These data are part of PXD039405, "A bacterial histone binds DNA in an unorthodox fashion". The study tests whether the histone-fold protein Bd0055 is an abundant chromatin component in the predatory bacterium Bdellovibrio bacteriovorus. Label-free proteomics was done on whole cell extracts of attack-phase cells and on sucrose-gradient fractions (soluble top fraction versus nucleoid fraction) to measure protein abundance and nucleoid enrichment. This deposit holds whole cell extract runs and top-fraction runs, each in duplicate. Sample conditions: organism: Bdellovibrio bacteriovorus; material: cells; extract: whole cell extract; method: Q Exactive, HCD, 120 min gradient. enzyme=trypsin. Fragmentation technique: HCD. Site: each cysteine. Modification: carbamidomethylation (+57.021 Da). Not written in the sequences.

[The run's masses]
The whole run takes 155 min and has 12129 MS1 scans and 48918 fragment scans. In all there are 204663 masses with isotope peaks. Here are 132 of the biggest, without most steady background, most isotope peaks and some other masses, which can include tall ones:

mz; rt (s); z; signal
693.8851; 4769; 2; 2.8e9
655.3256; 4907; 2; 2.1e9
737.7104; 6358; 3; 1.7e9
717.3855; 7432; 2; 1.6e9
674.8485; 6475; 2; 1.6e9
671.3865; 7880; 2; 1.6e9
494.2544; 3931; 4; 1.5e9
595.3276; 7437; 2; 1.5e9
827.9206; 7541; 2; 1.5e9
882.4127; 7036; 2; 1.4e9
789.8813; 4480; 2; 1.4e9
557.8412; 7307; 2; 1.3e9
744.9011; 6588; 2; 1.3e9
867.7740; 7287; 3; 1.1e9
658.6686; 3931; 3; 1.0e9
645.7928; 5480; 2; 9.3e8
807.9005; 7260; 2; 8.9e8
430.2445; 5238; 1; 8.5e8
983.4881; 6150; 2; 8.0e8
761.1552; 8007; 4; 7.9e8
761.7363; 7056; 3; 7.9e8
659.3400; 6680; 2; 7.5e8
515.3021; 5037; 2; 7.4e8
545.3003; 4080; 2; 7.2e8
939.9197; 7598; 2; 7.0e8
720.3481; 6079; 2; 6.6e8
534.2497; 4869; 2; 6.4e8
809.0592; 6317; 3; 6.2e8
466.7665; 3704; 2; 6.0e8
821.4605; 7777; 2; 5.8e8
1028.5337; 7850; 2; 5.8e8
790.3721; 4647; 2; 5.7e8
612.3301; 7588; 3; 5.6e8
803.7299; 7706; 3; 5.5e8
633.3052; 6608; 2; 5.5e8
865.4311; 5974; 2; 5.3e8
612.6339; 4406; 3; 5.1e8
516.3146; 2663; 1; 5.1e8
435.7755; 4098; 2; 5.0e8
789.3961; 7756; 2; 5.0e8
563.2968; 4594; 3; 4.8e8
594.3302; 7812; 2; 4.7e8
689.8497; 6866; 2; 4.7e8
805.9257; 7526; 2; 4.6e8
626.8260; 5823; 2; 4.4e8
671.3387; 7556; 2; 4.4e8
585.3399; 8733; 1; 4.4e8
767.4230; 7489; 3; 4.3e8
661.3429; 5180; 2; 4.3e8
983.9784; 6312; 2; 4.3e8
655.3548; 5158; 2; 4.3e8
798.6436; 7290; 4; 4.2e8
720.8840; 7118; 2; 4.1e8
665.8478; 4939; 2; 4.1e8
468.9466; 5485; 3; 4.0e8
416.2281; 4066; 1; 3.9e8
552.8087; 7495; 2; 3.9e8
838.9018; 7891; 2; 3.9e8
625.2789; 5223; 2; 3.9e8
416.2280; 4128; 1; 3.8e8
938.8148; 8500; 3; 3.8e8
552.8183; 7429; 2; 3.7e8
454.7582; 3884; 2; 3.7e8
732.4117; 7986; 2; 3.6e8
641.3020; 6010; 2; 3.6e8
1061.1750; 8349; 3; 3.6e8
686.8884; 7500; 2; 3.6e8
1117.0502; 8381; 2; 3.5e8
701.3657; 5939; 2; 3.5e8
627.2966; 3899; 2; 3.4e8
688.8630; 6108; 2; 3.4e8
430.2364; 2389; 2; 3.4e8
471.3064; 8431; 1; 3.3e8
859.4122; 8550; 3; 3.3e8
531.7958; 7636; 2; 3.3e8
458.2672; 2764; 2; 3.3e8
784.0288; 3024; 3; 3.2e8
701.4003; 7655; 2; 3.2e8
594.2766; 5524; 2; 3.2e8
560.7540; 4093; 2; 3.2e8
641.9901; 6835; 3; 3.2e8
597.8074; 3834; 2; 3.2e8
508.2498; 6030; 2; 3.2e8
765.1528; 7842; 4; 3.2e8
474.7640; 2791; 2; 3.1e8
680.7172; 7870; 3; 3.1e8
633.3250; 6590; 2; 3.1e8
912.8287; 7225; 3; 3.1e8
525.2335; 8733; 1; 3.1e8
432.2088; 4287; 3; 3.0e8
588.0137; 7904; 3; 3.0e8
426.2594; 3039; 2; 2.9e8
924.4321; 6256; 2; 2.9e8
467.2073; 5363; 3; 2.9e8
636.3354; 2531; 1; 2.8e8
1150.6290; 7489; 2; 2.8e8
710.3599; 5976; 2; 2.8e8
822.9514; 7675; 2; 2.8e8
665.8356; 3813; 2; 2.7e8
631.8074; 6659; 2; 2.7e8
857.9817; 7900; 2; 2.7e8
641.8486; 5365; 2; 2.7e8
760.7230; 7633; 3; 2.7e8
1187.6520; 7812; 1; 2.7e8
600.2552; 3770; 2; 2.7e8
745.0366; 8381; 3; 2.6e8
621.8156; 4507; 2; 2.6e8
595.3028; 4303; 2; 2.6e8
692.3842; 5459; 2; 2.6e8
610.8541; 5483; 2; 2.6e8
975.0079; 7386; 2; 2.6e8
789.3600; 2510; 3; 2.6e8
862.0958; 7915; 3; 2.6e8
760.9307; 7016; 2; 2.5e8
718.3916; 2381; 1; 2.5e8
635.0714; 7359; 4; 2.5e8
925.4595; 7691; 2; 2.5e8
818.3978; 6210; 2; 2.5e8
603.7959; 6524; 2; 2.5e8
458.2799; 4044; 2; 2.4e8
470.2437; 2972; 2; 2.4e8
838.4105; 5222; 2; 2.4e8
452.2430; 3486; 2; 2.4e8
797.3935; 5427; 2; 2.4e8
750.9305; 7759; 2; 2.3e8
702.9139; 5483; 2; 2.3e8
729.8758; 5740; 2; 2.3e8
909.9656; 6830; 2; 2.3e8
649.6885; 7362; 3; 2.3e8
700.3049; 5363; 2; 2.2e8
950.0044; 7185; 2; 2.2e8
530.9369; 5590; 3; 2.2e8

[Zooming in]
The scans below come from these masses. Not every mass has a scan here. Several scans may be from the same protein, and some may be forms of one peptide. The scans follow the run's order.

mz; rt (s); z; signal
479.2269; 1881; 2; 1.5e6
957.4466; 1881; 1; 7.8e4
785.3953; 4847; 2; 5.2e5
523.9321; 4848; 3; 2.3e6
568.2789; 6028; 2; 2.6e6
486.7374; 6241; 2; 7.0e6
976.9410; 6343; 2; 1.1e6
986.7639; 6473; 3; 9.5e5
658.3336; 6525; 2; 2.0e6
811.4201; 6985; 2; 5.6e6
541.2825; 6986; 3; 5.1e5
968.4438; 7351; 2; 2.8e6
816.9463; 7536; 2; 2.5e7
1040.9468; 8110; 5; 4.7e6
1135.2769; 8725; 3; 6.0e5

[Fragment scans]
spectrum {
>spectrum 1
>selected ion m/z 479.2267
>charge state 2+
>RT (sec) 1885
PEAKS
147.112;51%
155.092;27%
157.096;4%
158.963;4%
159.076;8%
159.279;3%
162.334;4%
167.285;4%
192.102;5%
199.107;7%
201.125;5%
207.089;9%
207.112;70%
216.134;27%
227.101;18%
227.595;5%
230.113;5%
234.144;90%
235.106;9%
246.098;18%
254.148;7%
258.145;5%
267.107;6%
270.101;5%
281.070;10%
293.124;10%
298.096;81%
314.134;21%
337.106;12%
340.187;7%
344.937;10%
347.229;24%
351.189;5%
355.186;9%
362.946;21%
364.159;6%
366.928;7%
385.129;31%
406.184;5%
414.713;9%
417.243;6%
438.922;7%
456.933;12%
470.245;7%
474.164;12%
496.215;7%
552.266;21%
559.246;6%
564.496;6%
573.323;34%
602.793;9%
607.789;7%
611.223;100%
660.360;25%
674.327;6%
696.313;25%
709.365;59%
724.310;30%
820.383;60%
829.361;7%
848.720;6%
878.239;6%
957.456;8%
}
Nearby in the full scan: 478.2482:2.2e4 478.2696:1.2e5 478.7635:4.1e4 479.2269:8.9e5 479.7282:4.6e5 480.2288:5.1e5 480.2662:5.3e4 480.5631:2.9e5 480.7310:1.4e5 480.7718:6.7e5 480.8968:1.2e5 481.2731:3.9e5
Candidate: HCSPEISK
Probability correct: 0.99
Source protein: Methionine--tRNA ligase (metG, Q6MMA3)
Marked peaks:
| m/z | ion |
|---|---|
| 611.22 | b5 |
| 234.14 | y2 |
| 298.10 | b2 |
| 820.38 | y7 |
| 147.11 | y1 |
| 573.32 | y5 |
| 385.13 | b3 |
| 724.31 | b6 |
| 216.13 | y2-H2O |
| 660.36 | y6 |
| 696.31 | a6 |
| 347.23 | y3 |
| 314.13 | int SPE |
| 227.10 | int PE |
| 474.16 | int CSPE |
| 340.19 | int PEI |
| 199.11 | int PE-CO |
| 201.13 | int IS |
| 270.10 | a2 |

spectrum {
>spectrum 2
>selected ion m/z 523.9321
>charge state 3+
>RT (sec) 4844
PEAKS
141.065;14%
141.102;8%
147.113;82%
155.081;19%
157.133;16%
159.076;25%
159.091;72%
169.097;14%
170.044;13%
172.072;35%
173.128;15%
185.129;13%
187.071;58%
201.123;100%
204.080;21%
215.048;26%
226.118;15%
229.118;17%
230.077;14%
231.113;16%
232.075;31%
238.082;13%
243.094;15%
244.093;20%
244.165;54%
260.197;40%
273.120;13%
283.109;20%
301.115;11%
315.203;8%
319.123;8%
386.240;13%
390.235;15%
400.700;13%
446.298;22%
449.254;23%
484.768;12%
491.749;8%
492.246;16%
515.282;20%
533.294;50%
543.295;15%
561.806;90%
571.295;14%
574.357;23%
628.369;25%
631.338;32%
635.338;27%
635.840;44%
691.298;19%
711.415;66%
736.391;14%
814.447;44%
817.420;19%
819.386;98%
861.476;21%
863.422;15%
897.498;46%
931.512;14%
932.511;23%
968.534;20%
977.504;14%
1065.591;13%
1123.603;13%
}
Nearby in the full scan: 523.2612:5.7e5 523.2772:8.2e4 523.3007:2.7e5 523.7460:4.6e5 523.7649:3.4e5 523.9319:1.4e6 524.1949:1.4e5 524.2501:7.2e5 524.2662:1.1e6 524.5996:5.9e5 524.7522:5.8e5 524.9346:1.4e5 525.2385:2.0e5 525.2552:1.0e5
Candidate: GGGEFGPAWHQSVLK
Probability correct: 0.99
Source protein: Prolyl oligopeptidase family protein (Bd3466, Q6MHS4)
Marked peaks:
| m/z | ion |
|---|---|
| 561.81 | y10++ |
| 147.11 | y1 |
| 159.09 | W immonium |
| 711.42 | y6 |
| 533.29 | y9++ |
| 897.50 | y7 |
| 260.20 | y2 |
| 172.07 | b3 |
| 635.34 | y11++ |
| 449.25 | y7++ |
| 574.36 | y5 |
| 446.30 | y4 |
| 283.11 | b4-H2O |
| 968.53 | y8 |
| 244.09 | int GGE |
| 226.12 | int GPA |
| 273.12 | a4 |
| 1065.59 | y9 |
| 484.77 | y8++ |
| 301.12 | b4 |

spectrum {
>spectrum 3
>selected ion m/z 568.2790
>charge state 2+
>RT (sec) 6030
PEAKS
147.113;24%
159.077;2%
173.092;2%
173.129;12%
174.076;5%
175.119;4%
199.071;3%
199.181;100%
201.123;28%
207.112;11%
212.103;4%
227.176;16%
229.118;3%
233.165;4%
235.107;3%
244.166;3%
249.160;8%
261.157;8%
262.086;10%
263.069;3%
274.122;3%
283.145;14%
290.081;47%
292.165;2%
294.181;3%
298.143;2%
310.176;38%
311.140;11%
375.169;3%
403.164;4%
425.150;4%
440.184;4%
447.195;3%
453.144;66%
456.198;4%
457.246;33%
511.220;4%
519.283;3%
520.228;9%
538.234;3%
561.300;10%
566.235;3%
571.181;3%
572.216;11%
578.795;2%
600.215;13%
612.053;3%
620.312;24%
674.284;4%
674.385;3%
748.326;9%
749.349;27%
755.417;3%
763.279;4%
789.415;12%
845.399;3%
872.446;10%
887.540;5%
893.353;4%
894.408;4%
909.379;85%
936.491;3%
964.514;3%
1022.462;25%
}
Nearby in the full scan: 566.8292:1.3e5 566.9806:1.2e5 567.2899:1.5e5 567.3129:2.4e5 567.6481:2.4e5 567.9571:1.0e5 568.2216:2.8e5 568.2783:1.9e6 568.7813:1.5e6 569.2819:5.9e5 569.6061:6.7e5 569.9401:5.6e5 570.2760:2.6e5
Candidate: LLCEYFYK
Probability correct: 0.99
Source protein: Methionine--tRNA ligase (metG, Q6MMA3)
Marked peaks:
| m/z | ion |
|---|---|
| 199.18 | a2 |
| 909.38 | y6 |
| 453.14 | int CEY |
| 290.08 | int CE |
| 310.18 | y2 |
| 457.25 | y3 |
| 749.35 | y5 |
| 1022.46 | y7 |
| 147.11 | y1 |
| 620.31 | y4 |
| 227.18 | b2 |
| 283.15 | int YF-CO |
| 600.22 | int CEYF |
| 311.14 | int YF |
| 262.09 | int CE-CO |
| 403.16 | int LCE |
| 440.18 | int EYF |
| 274.12 | int LC |
| 292.17 | y2-H2O |

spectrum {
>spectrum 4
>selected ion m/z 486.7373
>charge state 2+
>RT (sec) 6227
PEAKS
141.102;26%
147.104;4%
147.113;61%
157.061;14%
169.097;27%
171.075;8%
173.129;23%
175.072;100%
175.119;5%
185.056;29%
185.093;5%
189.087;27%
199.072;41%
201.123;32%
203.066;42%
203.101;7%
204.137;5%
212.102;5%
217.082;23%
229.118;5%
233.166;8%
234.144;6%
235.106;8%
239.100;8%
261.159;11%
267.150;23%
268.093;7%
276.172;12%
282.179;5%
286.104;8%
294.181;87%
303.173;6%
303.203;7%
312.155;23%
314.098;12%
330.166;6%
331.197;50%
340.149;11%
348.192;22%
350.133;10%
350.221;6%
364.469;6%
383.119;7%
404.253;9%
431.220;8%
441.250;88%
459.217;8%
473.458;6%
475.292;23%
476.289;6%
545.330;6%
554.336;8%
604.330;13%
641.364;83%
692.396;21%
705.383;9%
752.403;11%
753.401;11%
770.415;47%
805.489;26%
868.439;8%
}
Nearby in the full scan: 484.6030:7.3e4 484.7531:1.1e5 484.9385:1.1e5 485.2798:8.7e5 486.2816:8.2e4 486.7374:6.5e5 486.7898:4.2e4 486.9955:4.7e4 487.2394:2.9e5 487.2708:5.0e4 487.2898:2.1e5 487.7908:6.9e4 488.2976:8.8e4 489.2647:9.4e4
Candidate: DSESIFFK
Probability correct: 0.99
Source protein: Methionine--tRNA ligase (metG, Q6MMA3)
Marked peaks:
| m/z | ion |
|---|---|
| 175.07 | a2 |
| 441.25 | y3 |
| 294.18 | y2 |
| 641.36 | y5 |
| 147.11 | y1 |
| 770.42 | y6 |
| 203.07 | b2 |
| 199.07 | int SE-H2O |
| 201.12 | int SI |
| 185.06 | b2-H2O |
| 189.09 | int SE-CO |
| 312.16 | int ESI-H2O |
| 217.08 | int SE |
| 173.13 | int SI-CO |
| 348.19 | int SIF |
| 276.17 | y2-H2O |
| 314.10 | b3-H2O |
| 752.40 | y6-H2O |
| 261.16 | int IF |
| 233.17 | int IF-CO |
| 554.34 | y4 |
| 330.17 | int ESI |

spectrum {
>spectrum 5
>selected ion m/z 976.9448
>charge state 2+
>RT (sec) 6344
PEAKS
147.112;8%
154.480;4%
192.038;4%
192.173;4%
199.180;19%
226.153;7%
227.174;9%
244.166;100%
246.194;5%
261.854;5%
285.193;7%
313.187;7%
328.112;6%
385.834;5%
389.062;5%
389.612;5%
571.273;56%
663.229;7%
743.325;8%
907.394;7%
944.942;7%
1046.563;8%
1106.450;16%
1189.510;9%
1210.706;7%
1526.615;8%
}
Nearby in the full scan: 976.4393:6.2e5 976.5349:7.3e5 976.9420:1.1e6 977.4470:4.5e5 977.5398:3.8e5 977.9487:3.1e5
Candidate: LLAGASWM(ox)AEYGDPDDPK isolated at M+1
Probability correct: 0.85
Alternative assignments: LLAGASW(ox)MAEYGDPDDPK isolated at M+1 (0.05)
The doubt is over which residue is modified.
Source protein: Prolyl oligopeptidase family protein (Bd3466, Q6MHS4)
Marked peaks under the best match:
| m/z | ion |
|---|---|
| 244.17 | y2 |
| 571.27 | y5 |
| 199.18 | a2 |
| 1106.45 | y10 |
| 1189.51 | y11-CH4SO |
| 227.17 | b2 |
| 1526.62 | y13 |
| 147.11 | y1 |
| 743.33 | y7 |
| 313.19 | int LAGA |
| 328.11 | int DPD |

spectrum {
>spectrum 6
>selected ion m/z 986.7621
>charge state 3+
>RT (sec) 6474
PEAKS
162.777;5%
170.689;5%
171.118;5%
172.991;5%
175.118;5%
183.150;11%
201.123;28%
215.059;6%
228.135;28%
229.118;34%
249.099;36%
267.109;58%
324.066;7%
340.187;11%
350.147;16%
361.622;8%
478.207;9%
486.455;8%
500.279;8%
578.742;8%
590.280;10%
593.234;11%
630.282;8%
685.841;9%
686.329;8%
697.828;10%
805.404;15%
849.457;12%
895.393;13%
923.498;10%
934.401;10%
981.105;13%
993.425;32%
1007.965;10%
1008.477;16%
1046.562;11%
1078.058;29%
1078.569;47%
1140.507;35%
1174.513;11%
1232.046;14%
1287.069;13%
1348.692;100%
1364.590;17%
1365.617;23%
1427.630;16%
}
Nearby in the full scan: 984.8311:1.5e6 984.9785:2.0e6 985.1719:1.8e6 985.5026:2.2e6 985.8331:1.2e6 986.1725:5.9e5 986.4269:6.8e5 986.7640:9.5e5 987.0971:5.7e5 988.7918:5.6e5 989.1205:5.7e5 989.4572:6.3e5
Candidate: EHTQDFADFQ(deam)VQFSHFGSTNSEENR
Probability correct: 0.35
Alternative assignments: EHTQDFADFQVQFSHFGSTNSEENR isolated at M+1 (0.25); EHTQDFADFQVQ(deam)FSHFGSTNSEENR (0.25); another sequence or form (0.15)
Source protein: Methionine--tRNA ligase (metG, Q6MMA3)
Marked peaks under the best match:
| m/z | ion |
|---|---|
| 267.11 | b2 |
| 249.10 | b2-H2O |
| 1140.51 | y10 |
| 993.43 | y9 |
| 1364.59 | y12 |
| 350.15 | b3-H2O |
| 1232.05 | y21++ |
| 1287.07 | y22-H2O++ |
| 593.23 | b5-H2O |
| 1174.51 | y20++ |
| 934.40 | y16++ |
| 1007.97 | y17++ |
| 478.21 | b4-H2O |
| 630.28 | y11-H2O++ |
| 175.12 | y1 |

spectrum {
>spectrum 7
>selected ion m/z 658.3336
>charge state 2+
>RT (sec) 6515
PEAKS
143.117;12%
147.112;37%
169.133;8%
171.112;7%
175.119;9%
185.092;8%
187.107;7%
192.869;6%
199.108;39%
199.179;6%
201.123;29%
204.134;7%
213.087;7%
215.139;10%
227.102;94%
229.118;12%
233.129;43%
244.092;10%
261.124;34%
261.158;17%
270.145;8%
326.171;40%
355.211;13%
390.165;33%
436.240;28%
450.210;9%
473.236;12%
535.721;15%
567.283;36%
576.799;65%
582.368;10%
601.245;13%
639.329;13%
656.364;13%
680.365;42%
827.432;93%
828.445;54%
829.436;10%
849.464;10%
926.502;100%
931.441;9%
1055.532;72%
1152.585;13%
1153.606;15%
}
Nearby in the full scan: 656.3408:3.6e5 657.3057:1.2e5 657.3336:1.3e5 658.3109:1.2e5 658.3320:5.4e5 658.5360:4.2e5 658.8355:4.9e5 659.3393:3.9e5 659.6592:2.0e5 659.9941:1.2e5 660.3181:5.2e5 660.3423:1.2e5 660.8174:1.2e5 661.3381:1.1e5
Candidate: YPEVFIMTSTK
Probability correct: 0.99
Source protein: Prolyl oligopeptidase family protein (Bd3466, Q6MHS4)
Marked peaks:
| m/z | ion |
|---|---|
| 926.50 | y8 |
| 227.10 | int PE |
| 827.43 | y7 |
| 1055.53 | y9 |
| 576.80 | y10++ |
| 233.13 | a2 |
| 680.37 | y6 |
| 326.17 | int PEV |
| 199.11 | int PE-CO |
| 147.11 | y1 |
| 567.28 | y5 |
| 261.12 | b2 |
| 390.17 | b3 |
| 201.12 | int EV-CO |
| 436.24 | y4 |
| 261.16 | int FI |
| 1152.59 | y10 |
| 229.12 | int EV |
| 473.24 | int PEVF |

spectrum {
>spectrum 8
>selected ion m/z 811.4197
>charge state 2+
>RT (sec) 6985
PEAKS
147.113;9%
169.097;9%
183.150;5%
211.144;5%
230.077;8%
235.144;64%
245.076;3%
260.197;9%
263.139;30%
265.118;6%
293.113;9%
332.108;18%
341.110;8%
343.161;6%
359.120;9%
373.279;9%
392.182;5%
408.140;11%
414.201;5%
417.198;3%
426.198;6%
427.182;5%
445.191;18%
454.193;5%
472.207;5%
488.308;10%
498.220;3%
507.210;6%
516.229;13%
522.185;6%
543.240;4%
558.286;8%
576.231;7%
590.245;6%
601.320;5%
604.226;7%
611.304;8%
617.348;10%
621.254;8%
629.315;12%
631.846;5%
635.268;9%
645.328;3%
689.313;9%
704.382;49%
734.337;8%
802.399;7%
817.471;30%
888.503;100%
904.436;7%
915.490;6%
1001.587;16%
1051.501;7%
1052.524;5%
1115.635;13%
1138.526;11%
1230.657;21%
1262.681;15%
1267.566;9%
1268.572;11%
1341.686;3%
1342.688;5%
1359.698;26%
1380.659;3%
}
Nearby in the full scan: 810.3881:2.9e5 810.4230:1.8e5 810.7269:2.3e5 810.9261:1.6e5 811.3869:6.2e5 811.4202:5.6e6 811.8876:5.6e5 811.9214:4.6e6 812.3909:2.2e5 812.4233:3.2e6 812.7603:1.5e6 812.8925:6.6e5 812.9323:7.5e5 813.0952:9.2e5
Candidate: VYEDNIAISEDLIK
Probability correct: 0.99
Source protein: Prolyl oligopeptidase family protein (Bd3466, Q6MHS4)
Marked peaks:
| m/z | ion |
|---|---|
| 888.50 | y8 |
| 235.14 | a2 |
| 704.38 | y6 |
| 263.14 | b2 |
| 817.47 | y7 |
| 1359.70 | y12 |
| 1230.66 | y11 |
| 445.19 | int ISED |
| 332.11 | int SED |
| 1001.59 | y9 |
| 1115.64 | y10 |
| 408.14 | int YED |
| 488.31 | y4 |
| 617.35 | y5 |
| 373.28 | y3 |
| 293.11 | int YE |
| 147.11 | y1 |
| 359.12 | int EDN |
| 260.20 | y2 |
| 230.08 | int DN |
| 621.25 | b5 |
| 341.11 | int EDN-H2O |
| 734.34 | b6 |
| 604.23 | b5-NH3 |
| 343.16 | int DNI |
| 522.19 | int YEDN |
| 265.12 | int YE-CO |
| 507.21 | b4 |
| 392.18 | b3 |
| 472.21 | int EDNI |
| 414.20 | int DNIA |
| 1341.69 | y12-H2O |
| 245.08 | int ED |

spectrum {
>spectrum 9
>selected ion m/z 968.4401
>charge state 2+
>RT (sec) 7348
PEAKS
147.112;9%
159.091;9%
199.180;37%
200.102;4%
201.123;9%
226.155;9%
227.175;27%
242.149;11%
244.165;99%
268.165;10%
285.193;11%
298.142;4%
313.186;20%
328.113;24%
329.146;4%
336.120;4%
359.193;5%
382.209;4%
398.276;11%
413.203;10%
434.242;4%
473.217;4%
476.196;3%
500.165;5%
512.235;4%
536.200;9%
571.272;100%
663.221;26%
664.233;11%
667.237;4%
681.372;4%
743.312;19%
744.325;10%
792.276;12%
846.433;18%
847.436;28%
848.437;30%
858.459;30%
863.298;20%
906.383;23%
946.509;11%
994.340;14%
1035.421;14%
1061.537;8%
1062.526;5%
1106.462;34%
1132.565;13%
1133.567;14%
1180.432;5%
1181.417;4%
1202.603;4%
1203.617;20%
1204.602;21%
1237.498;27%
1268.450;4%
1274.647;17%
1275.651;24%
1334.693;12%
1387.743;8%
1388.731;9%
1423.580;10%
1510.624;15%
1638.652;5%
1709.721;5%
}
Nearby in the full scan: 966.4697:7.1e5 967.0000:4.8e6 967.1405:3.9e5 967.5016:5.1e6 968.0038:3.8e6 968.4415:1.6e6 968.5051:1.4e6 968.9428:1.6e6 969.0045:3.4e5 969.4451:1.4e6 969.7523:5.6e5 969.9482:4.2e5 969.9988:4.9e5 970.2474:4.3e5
Candidate: LLAGASWMAEYGDPDDPK
Probability correct: 0.99
Source protein: Prolyl oligopeptidase family protein (Bd3466, Q6MHS4)
Marked peaks:
| m/z | ion |
|---|---|
| 571.27 | y5 |
| 244.17 | y2 |
| 199.18 | a2 |
| 1106.46 | y10 |
| 227.18 | b2 |
| 1237.50 | y11 |
| 328.11 | int DPD |
| 906.38 | y8 |
| 313.19 | int LAGA |
| 743.31 | y7 |
| 1510.62 | y13 |
| 1035.42 | y9 |
| 242.15 | int LAG |
| 1423.58 | y12 |
| 159.09 | W immonium |
| 226.16 | y2-H2O |
| 147.11 | y1 |
| 359.19 | y3 |
| 1709.72 | y16 |
| 1638.65 | y15 |
| 681.37 | b7-H2O |
| 200.10 | int AGA |
| 336.12 | int YGD |
| 476.20 | int ASWM |

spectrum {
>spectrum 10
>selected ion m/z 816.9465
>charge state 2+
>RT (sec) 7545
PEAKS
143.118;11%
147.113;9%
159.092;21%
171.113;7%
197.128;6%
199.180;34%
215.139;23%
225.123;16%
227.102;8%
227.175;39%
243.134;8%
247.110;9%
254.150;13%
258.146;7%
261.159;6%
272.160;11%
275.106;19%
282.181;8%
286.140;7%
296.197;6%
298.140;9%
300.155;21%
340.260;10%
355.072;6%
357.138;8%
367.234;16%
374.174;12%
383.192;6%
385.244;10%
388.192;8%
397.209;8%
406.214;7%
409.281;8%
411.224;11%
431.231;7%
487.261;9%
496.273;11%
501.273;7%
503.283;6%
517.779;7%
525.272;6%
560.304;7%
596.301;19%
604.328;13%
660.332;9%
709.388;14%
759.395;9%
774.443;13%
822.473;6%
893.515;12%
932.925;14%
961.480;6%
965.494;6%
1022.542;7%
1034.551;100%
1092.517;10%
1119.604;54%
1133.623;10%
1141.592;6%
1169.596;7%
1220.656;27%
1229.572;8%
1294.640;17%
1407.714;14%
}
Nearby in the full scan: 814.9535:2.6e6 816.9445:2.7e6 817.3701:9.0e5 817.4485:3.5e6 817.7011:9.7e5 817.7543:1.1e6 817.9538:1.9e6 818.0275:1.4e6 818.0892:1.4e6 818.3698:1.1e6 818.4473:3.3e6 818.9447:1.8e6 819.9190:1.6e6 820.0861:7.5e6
Candidate: ELGITPEALIAQSYK
Probability correct: 0.99
Source protein: Methionine--tRNA ligase (metG, Q6MMA3)
Marked peaks:
| m/z | ion |
|---|---|
| 1119.60 | y10 |
| 1220.66 | y11 |
| 215.14 | a2 |
| 300.16 | b3 |
| 596.30 | y5 |
| 225.12 | b2-H2O |
| 709.39 | y6 |
| 893.52 | y8 |
| 496.27 | b5-H2O |
| 272.16 | a3 |
| 411.22 | int PEAL |
| 385.24 | int LGIT |
| 147.11 | y1 |
| 298.14 | int PEA |
| 397.21 | y3 |
| 243.13 | b2 |
| 560.30 | y10++ |
| 1022.54 | y9 |
| 822.47 | y7 |
| 525.27 | y4 |
Likely interfering peptide: DGLWDPYNNFHMGNAAEICVK (3+, m/z 817.70): b3 286.14, y3 406.21, y9 961.48, y10 1092.52, y11 1229.57

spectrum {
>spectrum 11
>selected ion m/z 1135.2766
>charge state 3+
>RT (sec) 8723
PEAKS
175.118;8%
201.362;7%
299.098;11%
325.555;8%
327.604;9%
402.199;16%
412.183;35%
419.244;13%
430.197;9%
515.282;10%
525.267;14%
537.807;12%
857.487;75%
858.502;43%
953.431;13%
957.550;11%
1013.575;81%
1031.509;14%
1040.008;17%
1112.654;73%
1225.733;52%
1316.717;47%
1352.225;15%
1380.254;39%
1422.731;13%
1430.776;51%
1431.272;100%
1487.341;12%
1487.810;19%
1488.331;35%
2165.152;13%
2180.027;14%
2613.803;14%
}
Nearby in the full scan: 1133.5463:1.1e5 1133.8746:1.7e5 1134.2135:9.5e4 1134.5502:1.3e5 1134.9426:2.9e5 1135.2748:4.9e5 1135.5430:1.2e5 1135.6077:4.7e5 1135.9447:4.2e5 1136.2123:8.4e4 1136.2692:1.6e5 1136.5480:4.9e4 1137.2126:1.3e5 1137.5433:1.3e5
Candidate: SN(deam)GGLLTGATFTQRPDLYNAVIVGVPLLDMLR isolated at M+1
Probability correct: 0.90
Source protein: Prolyl oligopeptidase family protein (Bd3466, Q6MHS4)
Marked peaks:
| m/z | ion |
|---|---|
| 1431.27 | y26++ isotope |
| 1013.58 | y9 |
| 857.49 | y7 |
| 1112.65 | y10 |
| 1225.73 | y11 |
| 1430.78 | y26++ |
| 1380.25 | y25++ |
| 412.18 | b5-H2O |
| 1040.01 | b20++ |
| 402.20 | a5 |
| 525.27 | b6-H2O |
| 1031.51 | b20-NH3++ |
| 419.24 | y3 |
| 1487.34 | y27++ |
| 299.10 | b4-H2O |
| 430.20 | b5 |
| 175.12 | y1 |

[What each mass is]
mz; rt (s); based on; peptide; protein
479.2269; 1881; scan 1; HCSPEISK; metG
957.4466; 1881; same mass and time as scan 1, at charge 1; HCSPEISK; metG
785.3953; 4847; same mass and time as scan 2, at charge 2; GGGEFGPAWHQSVLK; Prolyl oligopeptidase family protein (Q6MHS4)
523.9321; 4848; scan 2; GGGEFGPAWHQSVLK; Prolyl oligopeptidase family protein (Q6MHS4)
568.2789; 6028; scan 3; LLCEYFYK; metG
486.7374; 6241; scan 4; DSESIFFK; metG
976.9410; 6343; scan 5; LLAGASWM(ox)AEYGDPDDPK isolated at M+1 (site uncertain); Prolyl oligopeptidase family protein (Q6MHS4)
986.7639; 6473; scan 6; EHTQDFADFQ(deam)VQFSHFGSTNSEENR (modification uncertain); metG
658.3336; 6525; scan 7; YPEVFIMTSTK; Prolyl oligopeptidase family protein (Q6MHS4)
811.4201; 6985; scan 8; VYEDNIAISEDLIK; Prolyl oligopeptidase family protein (Q6MHS4)
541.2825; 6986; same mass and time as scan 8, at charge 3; VYEDNIAISEDLIK; Prolyl oligopeptidase family protein (Q6MHS4)
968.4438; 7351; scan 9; LLAGASWMAEYGDPDDPK; Prolyl oligopeptidase family protein (Q6MHS4)
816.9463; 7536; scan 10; ELGITPEALIAQSYK; metG
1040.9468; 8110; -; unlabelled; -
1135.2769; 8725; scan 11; SN(deam)GGLLTGATFTQRPDLYNAVIVGVPLLDMLR isolated at M+1; Prolyl oligopeptidase family protein (Q6MHS4)

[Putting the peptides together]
- Scans 1, 3, 4, 6 and 10: 5 peptides of Methionine--tRNA ligase (metG, Q6MMA3). These scans cover residues 64-111, 186-193 and 208-215 of its 687 residues.
- Scans 2, 5, 7, 8, 9 and 11: 5 peptides of Prolyl oligopeptidase family protein (Bd3466, Q6MHS4). These scans cover residues 513-527, 533-546, 561-592, 596-613 and 633-643 of its 701 residues.